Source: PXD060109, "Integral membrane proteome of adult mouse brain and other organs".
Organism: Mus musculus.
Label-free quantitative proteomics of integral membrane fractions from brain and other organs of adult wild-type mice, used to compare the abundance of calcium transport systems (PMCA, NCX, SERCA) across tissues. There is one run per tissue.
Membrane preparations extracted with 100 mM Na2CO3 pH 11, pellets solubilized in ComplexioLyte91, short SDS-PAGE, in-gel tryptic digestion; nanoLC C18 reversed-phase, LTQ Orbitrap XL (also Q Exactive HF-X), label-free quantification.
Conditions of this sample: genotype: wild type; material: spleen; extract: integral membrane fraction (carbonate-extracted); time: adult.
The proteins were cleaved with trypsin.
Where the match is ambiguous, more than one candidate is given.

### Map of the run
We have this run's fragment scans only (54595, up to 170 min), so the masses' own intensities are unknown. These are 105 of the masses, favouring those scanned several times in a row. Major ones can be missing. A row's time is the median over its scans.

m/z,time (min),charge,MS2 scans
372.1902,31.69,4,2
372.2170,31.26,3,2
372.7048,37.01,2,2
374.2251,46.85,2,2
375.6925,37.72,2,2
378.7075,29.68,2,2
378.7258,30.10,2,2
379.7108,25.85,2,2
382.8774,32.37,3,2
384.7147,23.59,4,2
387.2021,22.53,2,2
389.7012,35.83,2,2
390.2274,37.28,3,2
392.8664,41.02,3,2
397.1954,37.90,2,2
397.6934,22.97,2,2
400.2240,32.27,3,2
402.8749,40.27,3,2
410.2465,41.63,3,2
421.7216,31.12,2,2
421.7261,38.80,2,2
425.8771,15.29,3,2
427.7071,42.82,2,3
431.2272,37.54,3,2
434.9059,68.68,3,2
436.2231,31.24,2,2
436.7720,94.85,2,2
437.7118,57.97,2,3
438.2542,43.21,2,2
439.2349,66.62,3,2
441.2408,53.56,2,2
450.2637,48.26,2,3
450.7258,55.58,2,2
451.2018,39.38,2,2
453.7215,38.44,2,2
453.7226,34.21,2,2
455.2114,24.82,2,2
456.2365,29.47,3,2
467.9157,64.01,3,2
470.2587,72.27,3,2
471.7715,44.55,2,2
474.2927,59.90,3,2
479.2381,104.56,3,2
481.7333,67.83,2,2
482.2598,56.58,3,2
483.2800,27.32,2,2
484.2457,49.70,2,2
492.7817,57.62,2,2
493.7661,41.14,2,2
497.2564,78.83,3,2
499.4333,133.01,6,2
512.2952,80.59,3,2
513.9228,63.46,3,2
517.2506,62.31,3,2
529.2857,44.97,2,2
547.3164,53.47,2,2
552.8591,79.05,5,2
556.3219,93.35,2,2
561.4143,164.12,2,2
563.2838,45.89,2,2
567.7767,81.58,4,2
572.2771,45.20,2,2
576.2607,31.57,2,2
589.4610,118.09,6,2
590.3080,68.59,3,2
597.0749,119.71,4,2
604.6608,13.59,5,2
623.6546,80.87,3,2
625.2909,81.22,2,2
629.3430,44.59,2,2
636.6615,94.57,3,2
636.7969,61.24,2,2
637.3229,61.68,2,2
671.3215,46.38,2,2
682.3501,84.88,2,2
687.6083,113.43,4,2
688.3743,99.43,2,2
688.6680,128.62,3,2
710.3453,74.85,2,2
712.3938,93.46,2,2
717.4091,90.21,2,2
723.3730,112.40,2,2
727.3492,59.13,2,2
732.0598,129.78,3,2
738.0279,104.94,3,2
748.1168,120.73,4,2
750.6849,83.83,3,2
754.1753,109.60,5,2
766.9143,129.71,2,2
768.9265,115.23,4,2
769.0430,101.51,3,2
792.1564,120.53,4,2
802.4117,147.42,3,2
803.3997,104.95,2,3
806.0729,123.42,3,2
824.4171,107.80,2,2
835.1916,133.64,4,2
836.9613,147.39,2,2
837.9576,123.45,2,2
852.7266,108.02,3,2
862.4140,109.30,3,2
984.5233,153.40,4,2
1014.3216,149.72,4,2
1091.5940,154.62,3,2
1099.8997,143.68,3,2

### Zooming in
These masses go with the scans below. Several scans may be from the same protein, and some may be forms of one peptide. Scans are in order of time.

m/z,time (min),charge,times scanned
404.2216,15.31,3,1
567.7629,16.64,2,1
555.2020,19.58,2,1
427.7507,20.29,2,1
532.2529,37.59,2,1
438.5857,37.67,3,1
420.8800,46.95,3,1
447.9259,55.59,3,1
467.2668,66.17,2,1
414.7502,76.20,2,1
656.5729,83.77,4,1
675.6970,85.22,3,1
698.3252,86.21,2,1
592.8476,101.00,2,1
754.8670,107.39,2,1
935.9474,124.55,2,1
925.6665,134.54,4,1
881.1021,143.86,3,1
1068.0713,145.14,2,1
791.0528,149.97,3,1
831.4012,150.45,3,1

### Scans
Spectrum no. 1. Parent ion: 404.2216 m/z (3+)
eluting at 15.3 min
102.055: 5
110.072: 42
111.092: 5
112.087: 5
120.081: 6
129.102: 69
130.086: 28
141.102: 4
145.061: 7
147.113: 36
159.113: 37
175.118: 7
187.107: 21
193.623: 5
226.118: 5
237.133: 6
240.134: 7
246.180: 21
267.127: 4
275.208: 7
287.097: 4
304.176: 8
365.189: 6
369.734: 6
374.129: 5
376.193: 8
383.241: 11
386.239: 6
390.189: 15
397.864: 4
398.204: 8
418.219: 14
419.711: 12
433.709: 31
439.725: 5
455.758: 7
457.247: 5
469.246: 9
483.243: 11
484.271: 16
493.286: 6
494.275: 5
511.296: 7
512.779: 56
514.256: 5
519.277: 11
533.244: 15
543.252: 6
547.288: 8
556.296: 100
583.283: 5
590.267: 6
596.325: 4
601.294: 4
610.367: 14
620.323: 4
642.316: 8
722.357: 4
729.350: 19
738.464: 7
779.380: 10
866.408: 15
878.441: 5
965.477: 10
Assigned peaks: 147.113 (y1+), 246.180 (y2+), 383.241 (y3+), 511.296 (y4+), 610.367 (y5+), 738.464 (y6+), 369.734 (y6++), 455.758 (y8++), 484.271 (y9++), 512.779 (y10++), 556.296 (y11++), 187.107 (b2+), 601.294 (b7+), 965.477 (b10+), 483.243 (b10++), 129.102 (y1-H2O+), 130.086 (y1-NH3+), 493.286 (y4-H2O+), 494.275 (y4-NH3+), 547.288 (y11-H2O++), 226.118 (b3-H2O+), 583.283 (b7-H2O+), 159.113 (a2+), 145.061 (internal SG), 237.133 (internal HV), 287.097 (internal GGGD), 110.072 (imm. H)
Possible identities:
1. VSGGGDKVQHVK (0.99)
Protein: Unconventional myosin-If (Myo1f, P70248)
Apparently also in the isolation window: RFNDGTDEKK (3+, m/z 403.87): 275.208 (y2+), 304.176 (b2+), 418.219 (b3+), 519.277 (y4+), 533.244 (b4+), 590.267 (b5+), 620.323 (y5+)

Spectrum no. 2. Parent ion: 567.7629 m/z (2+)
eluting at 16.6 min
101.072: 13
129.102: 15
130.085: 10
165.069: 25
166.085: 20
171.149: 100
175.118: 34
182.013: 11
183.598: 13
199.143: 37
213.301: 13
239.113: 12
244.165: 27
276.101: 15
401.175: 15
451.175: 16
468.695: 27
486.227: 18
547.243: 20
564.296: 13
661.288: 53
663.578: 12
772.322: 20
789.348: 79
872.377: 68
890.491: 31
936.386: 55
Assigned peaks: 175.118 (y1+), 547.243 (y4+), 661.288 (y5+), 789.348 (y6+), 936.386 (y7+), 468.695 (y7++), 199.143 (b2+), 401.175 (y3-NH3+), 772.322 (y6-NH3+), 171.149 (a2+), 276.101 (internal M[Oxidation]Q), 101.072 (imm. Q)
Possible identities:
1. VVM[Oxidation]QNENER (0.99)
Protein: Unconventional myosin-If (Myo1f, P70248)

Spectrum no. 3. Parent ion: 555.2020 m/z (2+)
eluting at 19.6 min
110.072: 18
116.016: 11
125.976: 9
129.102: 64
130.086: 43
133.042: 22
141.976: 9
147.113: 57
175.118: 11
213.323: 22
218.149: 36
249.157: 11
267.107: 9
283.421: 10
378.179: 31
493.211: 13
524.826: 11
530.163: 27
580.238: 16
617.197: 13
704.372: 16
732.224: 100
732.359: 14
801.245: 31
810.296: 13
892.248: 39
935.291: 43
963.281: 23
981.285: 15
Assigned peaks: 147.113 (y1+), 218.149 (y2+), 378.179 (y3+), 493.211 (y4+), 580.238 (y5+), 810.296 (y7+), 530.163 (b4+), 617.197 (b5+), 732.224 (b6+), 892.248 (b7+), 963.281 (b8+), 129.102 (y1-H2O+), 130.086 (y1-NH3+), 116.016 (a1+), 935.291 (a8+), 133.042 (imm. C(cam))
Possible identities:
1. C[Pyro-carbamidomethyl]RDDSDC[Carbamidomethyl]AK (0.70)
Protein: Disintegrin and metalloproteinase domain-containing protein 10 (Adam10, O35598), if the peptide is right

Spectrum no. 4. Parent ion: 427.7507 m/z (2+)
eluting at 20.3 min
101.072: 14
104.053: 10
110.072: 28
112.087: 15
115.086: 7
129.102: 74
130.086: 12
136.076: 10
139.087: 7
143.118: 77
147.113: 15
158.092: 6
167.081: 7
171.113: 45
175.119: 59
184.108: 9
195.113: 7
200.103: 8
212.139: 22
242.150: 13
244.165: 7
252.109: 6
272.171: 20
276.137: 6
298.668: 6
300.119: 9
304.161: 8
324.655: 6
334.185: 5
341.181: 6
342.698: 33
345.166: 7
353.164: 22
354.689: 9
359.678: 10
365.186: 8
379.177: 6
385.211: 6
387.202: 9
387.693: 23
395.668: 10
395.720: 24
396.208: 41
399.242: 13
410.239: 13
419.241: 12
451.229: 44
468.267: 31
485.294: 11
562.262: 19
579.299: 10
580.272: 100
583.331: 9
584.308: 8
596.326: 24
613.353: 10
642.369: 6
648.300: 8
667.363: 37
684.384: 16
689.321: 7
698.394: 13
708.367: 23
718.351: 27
Assigned peaks: 175.119 (y1+), 272.171 (y2+), 485.294 (y4+), 613.353 (y5+), 684.384 (y6+), 342.698 (y6++), 399.242 (y7++), 171.113 (b2+), 242.150 (b3+), 583.331 (b6+), 158.092 (y1-NH3+), 468.267 (y4-NH3+), 596.326 (y5-NH3+), 298.668 (y5-NH3++), 667.363 (y6-NH3+), 334.185 (y6-NH3++), 143.118 (a2+), 419.241 (precursor-NH3++), 101.072 (imm. Q), 112.087 (imm. R-NH3)
Possible identities:
1. GLAQGRPR (0.99)
Protein: a variant or close relative of Unconventional myosin-If (Myo1f, P70248)

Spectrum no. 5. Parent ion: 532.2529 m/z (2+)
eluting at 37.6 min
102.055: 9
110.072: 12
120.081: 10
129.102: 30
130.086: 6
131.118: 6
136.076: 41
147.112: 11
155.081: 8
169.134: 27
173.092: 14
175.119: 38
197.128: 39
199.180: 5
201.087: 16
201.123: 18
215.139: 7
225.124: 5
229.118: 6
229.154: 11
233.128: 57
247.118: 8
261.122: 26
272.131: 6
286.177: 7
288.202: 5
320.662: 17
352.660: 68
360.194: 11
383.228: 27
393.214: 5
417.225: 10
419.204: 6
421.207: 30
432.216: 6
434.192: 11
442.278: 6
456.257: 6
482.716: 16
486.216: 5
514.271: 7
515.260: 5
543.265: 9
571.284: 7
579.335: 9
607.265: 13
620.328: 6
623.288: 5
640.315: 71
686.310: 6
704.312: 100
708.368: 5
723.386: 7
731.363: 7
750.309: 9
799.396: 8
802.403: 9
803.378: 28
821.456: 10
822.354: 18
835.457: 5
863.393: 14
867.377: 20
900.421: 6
Assigned peaks: 175.119 (y1+), 607.265 (y5+), 704.312 (y6+), 352.660 (y6++), 867.377 (y7+), 434.192 (y7++), 482.716 (y8++), 197.128 (b2+), 360.194 (b3+), 543.265 (y5-CH4SO+), 640.315 (y6-CH4SO+), 320.662 (y6-CH4SO++), 803.378 (y7-CH4SO+), 169.134 (a2+), 136.076 (imm. Y)
Possible identities:
1. VPYPGM[Oxidation]NNR (0.99)
Protein: Tyrosine-protein kinase Fgr (Fgr, P14234) (or a close relative)

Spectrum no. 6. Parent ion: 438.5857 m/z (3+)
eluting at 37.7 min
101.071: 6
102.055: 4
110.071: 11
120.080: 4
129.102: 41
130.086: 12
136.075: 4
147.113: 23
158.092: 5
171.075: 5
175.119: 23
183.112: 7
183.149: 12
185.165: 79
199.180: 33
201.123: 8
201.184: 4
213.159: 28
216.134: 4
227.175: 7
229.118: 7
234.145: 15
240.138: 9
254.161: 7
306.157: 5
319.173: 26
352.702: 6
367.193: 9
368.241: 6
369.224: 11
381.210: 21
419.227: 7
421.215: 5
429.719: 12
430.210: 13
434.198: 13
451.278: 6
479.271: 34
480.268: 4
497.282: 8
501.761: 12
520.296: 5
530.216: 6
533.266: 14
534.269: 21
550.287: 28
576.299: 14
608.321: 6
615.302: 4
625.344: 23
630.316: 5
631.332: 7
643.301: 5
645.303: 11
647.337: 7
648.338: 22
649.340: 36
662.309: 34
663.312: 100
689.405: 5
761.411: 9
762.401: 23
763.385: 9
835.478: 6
Assigned peaks: 175.119 (y1+), 369.224 (y3+), 497.282 (y4+), 625.344 (y5+), 835.478 (y7+), 254.161 (b2+), 479.271 (b4+), 240.138 (b4++), 689.405 (b6+), 158.092 (y1-NH3+), 608.321 (y5-NH3+), 451.278 (a4+), 101.071 (imm. Q)
Possible identities:
1. RPPQPIQQPPR (0.90)
Protein: Disintegrin and metalloproteinase domain-containing protein 10 (Adam10, O35598)

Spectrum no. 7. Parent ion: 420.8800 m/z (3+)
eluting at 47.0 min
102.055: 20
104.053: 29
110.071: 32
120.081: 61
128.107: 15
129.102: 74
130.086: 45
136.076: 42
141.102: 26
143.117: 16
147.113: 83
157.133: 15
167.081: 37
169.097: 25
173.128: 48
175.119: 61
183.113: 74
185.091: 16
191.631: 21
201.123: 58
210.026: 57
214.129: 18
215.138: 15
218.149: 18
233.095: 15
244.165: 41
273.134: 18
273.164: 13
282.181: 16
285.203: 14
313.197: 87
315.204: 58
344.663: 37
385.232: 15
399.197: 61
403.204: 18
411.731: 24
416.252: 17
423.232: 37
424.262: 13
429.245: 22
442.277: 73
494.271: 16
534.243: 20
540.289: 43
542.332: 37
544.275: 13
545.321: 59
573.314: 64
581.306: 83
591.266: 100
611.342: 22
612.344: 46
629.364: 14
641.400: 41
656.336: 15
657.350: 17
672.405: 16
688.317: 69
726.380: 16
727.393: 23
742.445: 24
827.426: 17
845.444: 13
Assigned peaks: 175.119 (y1+), 403.204 (y3+), 534.243 (y4+), 591.266 (y5+), 688.317 (y6+), 344.663 (y6++), 214.129 (b2+), 313.197 (b3+), 573.314 (b5+), 727.393 (b7+), 285.203 (a3+), 545.321 (a5+), 104.053 (imm. M), 136.076 (imm. Y)
Possible identities:
1. GRVPYPGMNNR (0.99)
Protein: Tyrosine-protein kinase Fgr (Fgr, P14234) (or a close relative)

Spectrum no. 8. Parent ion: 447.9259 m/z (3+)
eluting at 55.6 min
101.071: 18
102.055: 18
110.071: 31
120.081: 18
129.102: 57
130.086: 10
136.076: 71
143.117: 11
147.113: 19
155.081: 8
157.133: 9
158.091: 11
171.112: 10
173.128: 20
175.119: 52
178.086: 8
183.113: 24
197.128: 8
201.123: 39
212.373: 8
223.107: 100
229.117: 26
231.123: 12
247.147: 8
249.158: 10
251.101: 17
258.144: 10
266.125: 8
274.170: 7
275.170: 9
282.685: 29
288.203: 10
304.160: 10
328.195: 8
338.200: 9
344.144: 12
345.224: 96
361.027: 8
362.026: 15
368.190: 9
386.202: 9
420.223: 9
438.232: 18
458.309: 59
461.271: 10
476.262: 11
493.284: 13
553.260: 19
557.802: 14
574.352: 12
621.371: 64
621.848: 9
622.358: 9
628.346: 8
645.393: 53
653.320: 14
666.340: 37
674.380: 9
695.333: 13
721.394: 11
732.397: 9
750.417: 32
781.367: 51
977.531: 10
Assigned peaks: 175.119 (y1+), 288.203 (y2+), 345.224 (y3+), 458.309 (y4+), 621.371 (y5+), 750.417 (y6+), 977.531 (y8+), 557.802 (y9++), 621.848 (y10++), 493.284 (b4+), 247.147 (b4++), 721.394 (b6+), 158.091 (y1-NH3+), 328.195 (y3-NH3+), 732.397 (y6-H2O+), 476.262 (b4-NH3+), 574.352 (b5-H2O+), 101.071 (imm. Q), 102.055 (imm. E), 110.071 (imm. H), 136.076 (imm. Y)
Possible identities:
1. VKHQVEYLGLR (0.99)
Protein: Unconventional myosin-If (Myo1f, P70248)
Apparently also in the isolation window: IDIDYQK (2+, m/z 447.73): 147.113 (y1+), 229.117 (b2+), 275.170 (y2+), 438.232 (y3+), 553.260 (y4+), 666.340 (y5+), 781.367 (y6+)

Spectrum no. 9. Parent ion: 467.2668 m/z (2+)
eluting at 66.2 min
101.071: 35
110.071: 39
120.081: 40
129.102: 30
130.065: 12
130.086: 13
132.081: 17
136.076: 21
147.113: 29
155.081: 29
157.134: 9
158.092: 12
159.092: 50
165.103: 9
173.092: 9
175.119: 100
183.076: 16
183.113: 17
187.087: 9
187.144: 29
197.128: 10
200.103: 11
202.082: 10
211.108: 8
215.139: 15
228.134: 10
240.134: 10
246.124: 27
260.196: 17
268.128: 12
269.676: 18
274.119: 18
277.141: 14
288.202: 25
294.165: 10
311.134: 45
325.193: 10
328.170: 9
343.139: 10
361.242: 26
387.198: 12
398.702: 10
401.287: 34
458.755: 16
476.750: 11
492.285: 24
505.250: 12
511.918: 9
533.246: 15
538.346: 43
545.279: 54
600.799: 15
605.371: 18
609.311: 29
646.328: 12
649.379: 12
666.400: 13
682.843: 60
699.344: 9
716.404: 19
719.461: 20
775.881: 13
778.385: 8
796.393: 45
Assigned peaks: 175.119 (y1+), 288.202 (y2+), 401.287 (y3+), 538.346 (y4+), 269.676 (y4++), 666.400 (y5+), 268.128 (b3+), 533.246 (b5+), 646.328 (b6+), 158.092 (y1-NH3+), 649.379 (y5-NH3+), 325.193 (y5-NH3++), 240.134 (a3+), 505.250 (a5+), 458.755 (precursor-NH3++), 101.071 (imm. Q), 110.071 (imm. H)
Possible identities:
1. [Gln->pyro-Glu]-QGVQHLLR (0.99)
Protein: Unconventional myosin-If (Myo1f, P70248)

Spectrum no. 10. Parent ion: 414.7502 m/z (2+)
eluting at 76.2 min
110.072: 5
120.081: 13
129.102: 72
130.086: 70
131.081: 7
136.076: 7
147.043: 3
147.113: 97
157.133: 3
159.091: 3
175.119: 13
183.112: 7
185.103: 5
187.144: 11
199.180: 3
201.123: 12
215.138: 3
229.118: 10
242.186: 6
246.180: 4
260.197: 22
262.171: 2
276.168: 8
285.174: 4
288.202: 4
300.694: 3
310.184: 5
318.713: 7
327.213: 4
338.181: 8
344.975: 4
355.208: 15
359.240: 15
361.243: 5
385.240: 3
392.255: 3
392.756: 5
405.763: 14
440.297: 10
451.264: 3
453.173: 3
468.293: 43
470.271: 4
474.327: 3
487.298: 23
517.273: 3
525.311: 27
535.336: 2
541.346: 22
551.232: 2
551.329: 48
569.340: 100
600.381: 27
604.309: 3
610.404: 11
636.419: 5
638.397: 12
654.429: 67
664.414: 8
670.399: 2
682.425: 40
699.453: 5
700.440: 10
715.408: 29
Assigned peaks: 175.119 (y1+), 288.202 (y2+), 359.240 (y3+), 487.298 (y4+), 600.381 (y5+), 300.694 (y5++), 715.408 (y6+), 229.118 (b2+), 470.271 (y4-NH3+), 201.123 (a2+)
Possible identities:
1. LDIQALR (0.90)
Protein: Unconventional myosin-If (Myo1f, P70248)

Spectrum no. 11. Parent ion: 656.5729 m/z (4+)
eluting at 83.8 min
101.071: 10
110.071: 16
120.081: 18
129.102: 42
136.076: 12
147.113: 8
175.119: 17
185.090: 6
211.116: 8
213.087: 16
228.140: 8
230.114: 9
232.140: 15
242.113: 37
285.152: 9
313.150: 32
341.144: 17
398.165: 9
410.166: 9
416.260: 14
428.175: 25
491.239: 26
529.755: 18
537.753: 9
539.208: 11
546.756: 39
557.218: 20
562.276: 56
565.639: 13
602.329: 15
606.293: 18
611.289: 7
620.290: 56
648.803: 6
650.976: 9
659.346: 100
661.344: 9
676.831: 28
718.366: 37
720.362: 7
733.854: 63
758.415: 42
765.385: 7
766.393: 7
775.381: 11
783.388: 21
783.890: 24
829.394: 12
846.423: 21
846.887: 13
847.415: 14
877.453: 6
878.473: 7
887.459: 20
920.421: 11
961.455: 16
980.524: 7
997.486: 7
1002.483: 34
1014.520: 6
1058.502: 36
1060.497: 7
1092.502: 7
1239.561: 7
Assigned peaks: 175.119 (y1+), 491.239 (y4+), 562.276 (y5+), 661.344 (y6+), 718.366 (y7+), 846.423 (y8+), 961.455 (y9+), 1058.502 (y10+), 529.755 (y10++), 766.393 (y14++), 775.381 (b7+), 1092.502 (b10+), 546.756 (b10++), 620.290 (b11++), 676.831 (b12++), 733.854 (b13++), 783.388 (b14++), 829.394 (y8-NH3+), 211.116 (b2-NH3+), 537.753 (b10-H2O++), 611.289 (b11-H2O++), 185.090 (internal PS), 213.087 (internal PD), 341.144 (internal PDQ), 398.165 (internal PDQG), 101.071 (imm. Q), 110.071 (imm. H), 120.081 (imm. F), 783.890 (b14++ M+1)
Possible identities:
1. ARPPSEHSTEFLNVPDQGVAGMQR (0.99)
Protein: Unconventional myosin-If (Myo1f, P70248)

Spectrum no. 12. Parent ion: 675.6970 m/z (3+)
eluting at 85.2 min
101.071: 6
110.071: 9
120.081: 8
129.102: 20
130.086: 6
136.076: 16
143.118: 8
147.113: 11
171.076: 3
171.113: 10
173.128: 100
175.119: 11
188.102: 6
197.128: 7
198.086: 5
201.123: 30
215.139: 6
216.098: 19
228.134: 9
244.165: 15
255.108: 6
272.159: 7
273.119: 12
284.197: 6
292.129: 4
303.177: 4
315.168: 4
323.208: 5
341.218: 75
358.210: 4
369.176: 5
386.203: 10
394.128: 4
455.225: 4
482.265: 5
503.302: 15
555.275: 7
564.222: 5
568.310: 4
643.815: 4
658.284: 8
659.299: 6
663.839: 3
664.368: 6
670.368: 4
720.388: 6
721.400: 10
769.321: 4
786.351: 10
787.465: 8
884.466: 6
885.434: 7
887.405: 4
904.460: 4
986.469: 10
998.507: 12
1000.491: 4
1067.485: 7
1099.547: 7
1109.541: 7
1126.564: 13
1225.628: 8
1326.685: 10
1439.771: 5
Assigned peaks: 147.113 (y1+), 244.165 (y2+), 341.218 (y3+), 171.113 (y3++), 664.368 (y6+), 721.400 (y7+), 884.466 (y8+), 998.507 (y9+), 1126.564 (y10+), 1225.628 (y11+), 1326.685 (y12+), 663.839 (y12++), 1439.771 (y13+), 720.388 (y13++), 201.123 (b2+), 315.168 (b3+), 129.102 (y1-H2O+), 130.086 (y1-NH3+), 323.208 (y3-H2O+), 1109.541 (y10-NH3+), 555.275 (y10-NH3++), 904.460 (y17-NH3++), 455.225 (b5-H2O+), 568.310 (b6-H2O+), 173.128 (a2+), 188.102 (internal NT-CO), 197.128 (internal VP), 198.086 (internal NT-H2O), 215.139 (internal IT), 216.098 (internal NT), 228.134 (internal LN), 255.108 (internal NTG-H2O), 272.159 (internal TGI), 273.119 (internal NTG), 284.197 (internal GII), 386.203 (internal LNTG), 101.071 (imm. Q), 110.071 (imm. H), 136.076 (imm. Y)
Possible identities:
1. SLNTGIITVQNYGSHVPPK (0.99)
Protein: Disintegrin and metalloproteinase domain-containing protein 10 (Adam10, O35598)

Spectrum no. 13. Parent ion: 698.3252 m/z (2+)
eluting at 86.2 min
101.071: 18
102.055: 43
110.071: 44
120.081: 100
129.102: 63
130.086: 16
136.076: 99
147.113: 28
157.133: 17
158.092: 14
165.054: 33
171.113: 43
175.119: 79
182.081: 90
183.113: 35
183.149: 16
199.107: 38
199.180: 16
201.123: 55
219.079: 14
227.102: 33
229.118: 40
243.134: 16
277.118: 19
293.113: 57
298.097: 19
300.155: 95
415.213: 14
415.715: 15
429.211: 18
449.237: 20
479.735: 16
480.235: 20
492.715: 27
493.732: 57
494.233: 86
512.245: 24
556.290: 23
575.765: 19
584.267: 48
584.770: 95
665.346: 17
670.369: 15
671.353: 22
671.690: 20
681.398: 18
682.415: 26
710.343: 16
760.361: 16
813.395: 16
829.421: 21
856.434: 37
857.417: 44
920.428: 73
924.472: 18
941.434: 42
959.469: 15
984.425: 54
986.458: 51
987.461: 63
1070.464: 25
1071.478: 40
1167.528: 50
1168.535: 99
Assigned peaks: 182.081 (y1+), 941.434 (y7+), 1167.528 (y9+), 229.118 (b2+), 293.113 (y2-H2O+), 201.123 (a2+), 512.245 (internal PEER), 710.343 (internal PEERPT), 102.055 (imm. E), 120.081 (imm. F), 136.076 (imm. Y)
Possible identities:
1. LDPEERPTFEY (0.85)
Protein: Tyrosine-protein kinase Fgr (Fgr, P14234)

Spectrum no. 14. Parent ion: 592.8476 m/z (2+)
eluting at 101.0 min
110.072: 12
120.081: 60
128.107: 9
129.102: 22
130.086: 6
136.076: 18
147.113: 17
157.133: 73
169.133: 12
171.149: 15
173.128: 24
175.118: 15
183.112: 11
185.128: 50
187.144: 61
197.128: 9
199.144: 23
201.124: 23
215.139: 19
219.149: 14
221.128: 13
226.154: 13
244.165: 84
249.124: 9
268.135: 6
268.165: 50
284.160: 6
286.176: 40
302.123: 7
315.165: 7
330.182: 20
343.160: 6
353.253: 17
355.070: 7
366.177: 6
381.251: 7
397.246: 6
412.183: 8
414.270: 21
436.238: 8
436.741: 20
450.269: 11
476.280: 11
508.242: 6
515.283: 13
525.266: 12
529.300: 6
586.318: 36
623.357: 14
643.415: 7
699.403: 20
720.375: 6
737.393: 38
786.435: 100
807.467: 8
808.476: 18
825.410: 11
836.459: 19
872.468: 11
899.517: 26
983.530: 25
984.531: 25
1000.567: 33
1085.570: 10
Assigned peaks: 147.113 (y1+), 244.165 (y2+), 414.270 (y4+), 529.300 (y5+), 586.318 (y6+), 699.403 (y7+), 786.435 (y8+), 899.517 (y9+), 1000.567 (y10+), 185.128 (b2+), 286.176 (b3+), 129.102 (y1-H2O+), 130.086 (y1-NH3+), 226.154 (y2-H2O+), 397.246 (y4-NH3+), 983.530 (y10-NH3+), 268.165 (b3-H2O+), 381.251 (b4-H2O+), 157.133 (a2+), 173.128 (internal IS-CO), 183.112 (internal IS-H2O), 187.144 (internal LT-CO), 197.128 (internal LT-H2O), 201.124 (internal IS), 215.139 (internal LT), 343.160 (internal IGDG), 984.531 (y10-NH3+ M+1)
Possible identities:
1. ALTISIGDGLPK (0.99)
Protein: a variant or close relative of Unconventional myosin-If (Myo1f, P70248)

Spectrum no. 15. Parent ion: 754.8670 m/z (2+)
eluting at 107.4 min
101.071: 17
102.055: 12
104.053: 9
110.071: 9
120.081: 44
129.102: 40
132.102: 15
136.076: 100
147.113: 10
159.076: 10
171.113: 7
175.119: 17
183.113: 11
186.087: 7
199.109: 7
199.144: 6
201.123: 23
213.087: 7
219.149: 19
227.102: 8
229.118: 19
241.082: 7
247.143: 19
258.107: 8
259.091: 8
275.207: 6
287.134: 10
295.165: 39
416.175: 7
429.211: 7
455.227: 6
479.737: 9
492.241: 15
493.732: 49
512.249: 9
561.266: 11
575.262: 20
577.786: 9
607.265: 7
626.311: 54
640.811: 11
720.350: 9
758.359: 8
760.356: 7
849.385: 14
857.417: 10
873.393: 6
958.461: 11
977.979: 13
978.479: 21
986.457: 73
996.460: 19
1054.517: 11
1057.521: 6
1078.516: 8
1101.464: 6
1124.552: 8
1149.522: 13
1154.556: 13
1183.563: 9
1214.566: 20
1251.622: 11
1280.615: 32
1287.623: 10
Against scan 13, the neutral mass is about 113.08 Da heavier. The peaks in common include that scan's b2+. Moved by the same mass: that scan's y1+ to 295.165 (y2+ here), y7+ to 1054.517 (y8+ here), y9+ to 1280.615 (y10+ here).
Assigned peaks: 132.102 (y1+), 295.165 (y2+), 1054.517 (y8+), 1183.563 (y9+), 1280.615 (y10+), 640.811 (y10++), 229.118 (b2+), 1214.566 (b10+), 201.123 (a2+), 512.249 (internal PEER), 102.055 (imm. E), 120.081 (imm. F), 136.076 (imm. Y)
Possible identities:
1. LDPEERPTFEYL (0.70)
Protein: Tyrosine-protein kinase Fgr (Fgr, P14234), if the peptide is right

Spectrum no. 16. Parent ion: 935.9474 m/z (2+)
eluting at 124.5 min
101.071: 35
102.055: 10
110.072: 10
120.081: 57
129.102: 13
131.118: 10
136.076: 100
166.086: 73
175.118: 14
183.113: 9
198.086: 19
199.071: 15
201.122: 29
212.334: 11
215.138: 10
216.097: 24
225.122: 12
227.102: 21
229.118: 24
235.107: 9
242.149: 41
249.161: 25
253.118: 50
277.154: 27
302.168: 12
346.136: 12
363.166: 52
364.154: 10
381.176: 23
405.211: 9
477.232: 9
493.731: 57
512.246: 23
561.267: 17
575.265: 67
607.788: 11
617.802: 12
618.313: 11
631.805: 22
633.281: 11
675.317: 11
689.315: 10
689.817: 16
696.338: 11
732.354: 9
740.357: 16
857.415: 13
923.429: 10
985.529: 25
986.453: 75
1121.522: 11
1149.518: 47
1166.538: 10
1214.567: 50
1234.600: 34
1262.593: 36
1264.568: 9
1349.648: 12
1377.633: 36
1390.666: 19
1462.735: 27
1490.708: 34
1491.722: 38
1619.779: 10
Assigned peaks: 166.086 (y1+), 253.118 (y2+), 381.176 (y3+), 229.118 (b2+), 740.357 (b6+), 1214.567 (b10+), 607.788 (b10++), 1377.633 (b11+), 689.315 (b11++), 1490.708 (b12+), 235.107 (y2-H2O+), 363.166 (y3-H2O+), 364.154 (y3-NH3+), 477.232 (y4-NH3+), 201.122 (a2+), 405.211 (internal YLQ), 512.246 (internal PEER), 101.071 (imm. Q), 102.055 (imm. E), 120.081 (imm. F), 136.076 (imm. Y), 689.817 (b11++ M+1), 1491.722 (b12+ M+1)
Possible identities:
1. LDPEERPTFEYLQSF (0.99)
Protein: Tyrosine-protein kinase Fgr (Fgr, P14234)

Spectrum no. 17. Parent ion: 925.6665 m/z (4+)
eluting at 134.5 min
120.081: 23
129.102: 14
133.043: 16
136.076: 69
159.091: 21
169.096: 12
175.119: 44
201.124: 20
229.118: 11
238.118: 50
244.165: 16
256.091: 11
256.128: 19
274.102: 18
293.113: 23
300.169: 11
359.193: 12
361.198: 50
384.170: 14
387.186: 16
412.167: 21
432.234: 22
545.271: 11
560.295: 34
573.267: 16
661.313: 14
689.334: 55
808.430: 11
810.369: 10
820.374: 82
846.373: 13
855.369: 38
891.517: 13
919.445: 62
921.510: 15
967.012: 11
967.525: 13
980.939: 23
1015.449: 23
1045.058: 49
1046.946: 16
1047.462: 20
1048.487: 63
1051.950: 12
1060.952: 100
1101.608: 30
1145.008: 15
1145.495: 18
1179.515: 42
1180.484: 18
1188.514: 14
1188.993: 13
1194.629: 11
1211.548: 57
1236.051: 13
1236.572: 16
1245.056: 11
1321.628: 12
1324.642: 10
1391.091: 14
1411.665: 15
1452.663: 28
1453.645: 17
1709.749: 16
Assigned peaks: 175.119 (y1+), 361.198 (y2+), 432.234 (y3+), 560.295 (y4+), 689.334 (y5+), 820.374 (y6+), 919.445 (y7+), 1048.487 (y8+), 1211.548 (y9+), 1324.642 (y10+), 1411.665 (y11+), 229.118 (b2+), 1321.628 (b11+), 661.313 (b11++), 1452.663 (b12+), 1709.749 (b14+), 855.369 (b14++), 980.939 (b17++), 1060.952 (b18++), 1145.008 (b20++), 1188.514 (b21++), 1245.056 (b22++), 1391.091 (b24++), 1047.462 (b27+++), 846.373 (b14-H2O++), 1051.950 (b18-H2O++), 1179.515 (b21-H2O++), 1236.051 (b22-H2O++), 201.124 (a2+), 169.096 (internal PA), 238.118 (internal PAS-H2O), 256.128 (internal PAS), 293.113 (internal YE), 412.167 (internal C[Carbamidomethyl]PPG), 133.043 (imm. C(cam)), 136.076 (imm. Y), 159.091 (imm. W)
Possible identities:
1. EVLEQVEHGYHMPC[Carbamidomethyl]PPGC[Carbamidomethyl]PASLYEVMEQAWR (0.99)
Protein: Tyrosine-protein kinase Fgr (Fgr, P14234)

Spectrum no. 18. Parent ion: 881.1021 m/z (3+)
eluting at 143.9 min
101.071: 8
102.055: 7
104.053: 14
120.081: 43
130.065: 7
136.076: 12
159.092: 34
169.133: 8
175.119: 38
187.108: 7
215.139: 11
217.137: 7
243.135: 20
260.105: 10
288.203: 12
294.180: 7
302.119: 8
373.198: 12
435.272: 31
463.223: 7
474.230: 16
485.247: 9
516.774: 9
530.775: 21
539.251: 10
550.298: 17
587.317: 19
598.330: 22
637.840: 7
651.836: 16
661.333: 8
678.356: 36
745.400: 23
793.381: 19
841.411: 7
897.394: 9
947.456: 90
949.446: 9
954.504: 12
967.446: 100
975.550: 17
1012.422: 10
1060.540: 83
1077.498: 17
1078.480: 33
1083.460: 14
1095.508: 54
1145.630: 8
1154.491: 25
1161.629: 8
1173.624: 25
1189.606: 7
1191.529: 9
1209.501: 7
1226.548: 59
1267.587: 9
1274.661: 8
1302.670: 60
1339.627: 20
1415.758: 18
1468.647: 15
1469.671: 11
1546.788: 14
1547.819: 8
Assigned peaks: 175.119 (y1+), 288.203 (y2+), 435.272 (y3+), 550.298 (y4+), 678.356 (y5+), 793.381 (y6+), 967.446 (y8+), 1095.508 (y9+), 1226.548 (y10+), 1339.627 (y11+), 485.247 (b4+), 598.330 (b5+), 745.400 (b6+), 373.198 (b6++), 947.456 (b8+), 474.230 (b8++), 1060.540 (b9+), 530.775 (b9++), 1173.624 (b10+), 587.317 (b10++), 1302.670 (b11+), 651.836 (b11++), 1415.758 (b12+), 1546.788 (b13+), 661.333 (y5-NH3+), 949.446 (y8-H2O+), 1077.498 (y9-H2O+), 1078.480 (y9-NH3+), 539.251 (y9-H2O++), 1145.630 (a10+), 215.139 (internal IE-CO), 243.135 (internal IE), 260.105 (internal MQ), 101.071 (imm. Q), 102.055 (imm. E), 104.053 (imm. M), 120.081 (imm. F)
Possible identities:
1. NRDVLFSDLIELMQSSDQDFLR (0.99)
Protein: Unconventional myosin-If (Myo1f, P70248)

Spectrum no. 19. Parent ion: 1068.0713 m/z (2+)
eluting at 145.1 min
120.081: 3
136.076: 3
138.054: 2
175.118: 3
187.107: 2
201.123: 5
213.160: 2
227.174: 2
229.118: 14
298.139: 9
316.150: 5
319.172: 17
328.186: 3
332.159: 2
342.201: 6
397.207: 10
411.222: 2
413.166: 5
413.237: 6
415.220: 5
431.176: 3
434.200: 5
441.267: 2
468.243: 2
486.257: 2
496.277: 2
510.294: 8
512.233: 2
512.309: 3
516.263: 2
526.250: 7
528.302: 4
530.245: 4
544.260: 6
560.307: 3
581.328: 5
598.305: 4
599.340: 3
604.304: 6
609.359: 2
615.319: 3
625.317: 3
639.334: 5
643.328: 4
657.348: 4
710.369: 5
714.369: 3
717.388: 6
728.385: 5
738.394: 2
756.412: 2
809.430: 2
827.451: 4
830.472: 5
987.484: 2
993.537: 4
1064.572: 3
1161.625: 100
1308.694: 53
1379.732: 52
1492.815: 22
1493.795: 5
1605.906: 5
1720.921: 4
Assigned peaks: 175.118 (y1+), 319.172 (y3+), 434.200 (y4+), 604.304 (y6+), 717.388 (y7+), 830.472 (y8+), 993.537 (y9+), 1064.572 (y10+), 1161.625 (y11+), 1308.694 (y12+), 1379.732 (y13+), 1492.815 (y14+), 1605.906 (y15+), 1720.921 (y16+), 229.118 (b2+), 316.150 (b3+), 415.220 (b4+), 530.245 (b5+), 643.328 (b6+), 756.412 (b7+), 827.451 (b8+), 298.139 (b3-H2O+), 397.207 (b4-H2O+), 512.233 (b5-H2O+), 625.317 (b6-H2O+), 201.123 (a2+), 187.107 (internal SV), 227.174 (internal LL), 328.186 (internal VDL), 332.159 (internal PAY), 342.201 (internal DLL), 413.237 (internal DLLA), 431.176 (internal ESVD), 441.267 (internal VDLL), 120.081 (imm. F), 136.076 (imm. Y)
Possible identities:
1. VESVDLLAFPAYLLGIDSGR (0.99)
Protein: a variant or close relative of Unconventional myosin-If (Myo1f, P70248)

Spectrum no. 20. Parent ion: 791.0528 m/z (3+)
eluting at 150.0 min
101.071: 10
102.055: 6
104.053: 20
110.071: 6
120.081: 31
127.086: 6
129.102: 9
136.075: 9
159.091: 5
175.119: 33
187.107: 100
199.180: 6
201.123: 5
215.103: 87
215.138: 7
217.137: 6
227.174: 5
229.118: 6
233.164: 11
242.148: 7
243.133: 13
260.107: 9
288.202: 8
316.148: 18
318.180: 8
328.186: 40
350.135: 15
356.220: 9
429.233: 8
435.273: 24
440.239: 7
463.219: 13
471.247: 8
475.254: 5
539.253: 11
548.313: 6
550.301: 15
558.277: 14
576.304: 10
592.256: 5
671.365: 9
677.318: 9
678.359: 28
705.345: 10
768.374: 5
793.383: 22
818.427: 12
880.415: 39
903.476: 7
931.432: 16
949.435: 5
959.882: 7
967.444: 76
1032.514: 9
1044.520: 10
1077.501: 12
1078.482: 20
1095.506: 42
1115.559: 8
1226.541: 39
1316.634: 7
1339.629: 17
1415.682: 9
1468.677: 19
Compared with scan 18, this peptide measures about 270.15 Da lighter. Shared peaks include that scan's y3+, y4+, y5+, y6+, y8+, y9+, y10+ and y11+. Shifted by that mass: that scan's b4+ to 215.103 (b2+ here), b5+ to 328.186 (b3+ here), b6+ to 475.254 (b4+ here), b8+ to 677.318 (b6+ here), b10+ to 903.476 (b8+ here).
Assigned peaks: 175.119 (y1+), 288.202 (y2+), 435.273 (y3+), 550.301 (y4+), 678.359 (y5+), 793.383 (y6+), 880.415 (y7+), 967.444 (y8+), 1095.506 (y9+), 1226.541 (y10+), 1339.629 (y11+), 1468.677 (y12+), 215.103 (b2+), 328.186 (b3+), 475.254 (b4+), 677.318 (b6+), 903.476 (b8+), 1032.514 (b9+), 949.435 (y8-H2O+), 1077.501 (y9-H2O+), 1078.482 (y9-NH3+), 539.253 (y9-H2O++), 187.107 (a2+), 199.180 (internal LI-CO), 201.123 (internal DL-CO), 215.138 (internal IE-CO), 227.174 (internal LI), 229.118 (internal DL), 243.133 (internal IE), 260.107 (internal MQ), 316.148 (internal SDL), 350.135 (internal FSD), 356.220 (internal LIE), 429.233 (internal SDLI), 463.219 (internal LFSD), 471.247 (internal DLIE), 101.071 (imm. Q), 102.055 (imm. E), 104.053 (imm. M), 120.081 (imm. F)
Possible identities:
1. DVLFSDLIELMQSSDQDFLR (0.99)
Protein: Unconventional myosin-If (Myo1f, P70248)
Apparently also in the isolation window: FGLALAVAGGVVNSALYNVDAGHR (3+, m/z 791.09): 318.180 (b3+), 440.239 (y4+), 768.374 (y7+), 931.432 (y8+), 1044.520 (y9+), 1115.559 (y10+), 1316.634 (y12+)

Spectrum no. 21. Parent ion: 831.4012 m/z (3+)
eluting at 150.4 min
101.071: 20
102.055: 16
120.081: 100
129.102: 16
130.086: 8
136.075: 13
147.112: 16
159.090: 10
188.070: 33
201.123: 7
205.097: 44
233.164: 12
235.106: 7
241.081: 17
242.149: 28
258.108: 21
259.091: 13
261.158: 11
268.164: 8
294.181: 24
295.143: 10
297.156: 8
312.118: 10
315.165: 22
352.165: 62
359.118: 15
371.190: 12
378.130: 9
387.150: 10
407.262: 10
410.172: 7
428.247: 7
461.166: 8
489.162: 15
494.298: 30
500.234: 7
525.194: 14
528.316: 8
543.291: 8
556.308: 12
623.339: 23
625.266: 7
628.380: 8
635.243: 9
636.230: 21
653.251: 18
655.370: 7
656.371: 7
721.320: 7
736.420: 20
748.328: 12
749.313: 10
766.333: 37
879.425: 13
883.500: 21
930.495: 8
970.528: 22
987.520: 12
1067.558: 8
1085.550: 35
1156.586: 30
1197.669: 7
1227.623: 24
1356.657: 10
Assigned peaks: 147.112 (y1+), 294.181 (y2+), 407.262 (y3+), 494.298 (y4+), 623.339 (y5+), 736.420 (y6+), 883.500 (y7+), 970.528 (y8+), 1085.550 (y9+), 1156.586 (y10+), 1227.623 (y11+), 1356.657 (y12+), 1067.558 (y18++), 359.118 (b3+), 653.251 (b5+), 766.333 (b6+), 879.425 (b7+), 129.102 (y1-H2O+), 130.086 (y1-NH3+), 489.162 (b4-NH3+), 635.243 (b5-H2O+), 636.230 (b5-NH3+), 748.328 (b6-H2O+), 749.313 (b6-NH3+), 101.071 (a1+), 201.123 (internal SI), 233.164 (internal FI-CO), 235.106 (internal SF), 241.081 (internal EE-H2O), 242.149 (internal LQ), 258.108 (internal QE), 259.091 (internal EE), 261.158 (internal FI), 295.143 (internal FF), 371.190 (internal LQE), 378.130 (internal DDF), 387.150 (internal QEE), 410.172 (internal DFF), 500.234 (internal LQEE), 525.194 (internal DDFF), 102.055 (imm. E), 120.081 (imm. F)
Possible identities:
1. QDDFFILQEEAADSFLESIFK (0.99)
Protein: a variant or close relative of Unconventional myosin-If (Myo1f, P70248)

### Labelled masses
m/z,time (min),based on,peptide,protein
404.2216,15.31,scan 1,VSGGGDKVQHVK,Myo1f
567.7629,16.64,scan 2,VVM[Oxidation]QNENER,Myo1f
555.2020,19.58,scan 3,C[Pyro-carbamidomethyl]RDDSDC[Carbamidomethyl]AK (uncertain),"Adam10, if the peptide is right"
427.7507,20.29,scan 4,GLAQGRPR,a variant or close relative of Myo1f
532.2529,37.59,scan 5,VPYPGM[Oxidation]NNR,Fgr (or a close relative)
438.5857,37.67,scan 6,RPPQPIQQPPR,Adam10
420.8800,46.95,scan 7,GRVPYPGMNNR,Fgr (or a close relative)
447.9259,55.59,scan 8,VKHQVEYLGLR,Myo1f
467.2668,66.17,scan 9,[Gln->pyro-Glu]-QGVQHLLR,Myo1f
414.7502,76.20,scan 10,LDIQALR,Myo1f
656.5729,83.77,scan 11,ARPPSEHSTEFLNVPDQGVAGMQR,Myo1f
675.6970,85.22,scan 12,SLNTGIITVQNYGSHVPPK,Adam10
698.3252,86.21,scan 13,LDPEERPTFEY,Fgr
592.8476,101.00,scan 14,ALTISIGDGLPK,a variant or close relative of Myo1f
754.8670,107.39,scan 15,LDPEERPTFEYL (uncertain),"Fgr, if the peptide is right"
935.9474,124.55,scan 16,LDPEERPTFEYLQSF,Fgr
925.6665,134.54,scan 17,EVLEQVEHGYHMPC[Carbamidomethyl]PPGC[Carbamidomethyl]PASLYEVMEQAWR,Fgr
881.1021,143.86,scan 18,NRDVLFSDLIELMQSSDQDFLR,Myo1f
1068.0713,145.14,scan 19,VESVDLLAFPAYLLGIDSGR,a variant or close relative of Myo1f
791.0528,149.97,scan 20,DVLFSDLIELMQSSDQDFLR,Myo1f
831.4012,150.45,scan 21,QDDFFILQEEAADSFLESIFK,a variant or close relative of Myo1f

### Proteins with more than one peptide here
- Scans 1, 2, 4, 8, 9, 10, 11, 14, 18, 19, 20 and 21: 12 peptides of Unconventional myosin-If (Myo1f, P70248) or of its close relatives.
- Scans 5, 7, 13, 16 and 17: 5 peptides of Tyrosine-protein kinase Fgr (Fgr, P14234). These scans cover residues 443-499 of its 517 residues. 2 of the peptides could also come from a close relative. Scan 15 may belong here too.
- Scans 6 and 12: 2 peptides of Disintegrin and metalloproteinase domain-containing protein 10 (Adam10, O35598). These scans cover residues 358-376 and 725-735 of its 749 residues. Scan 3 may belong here too.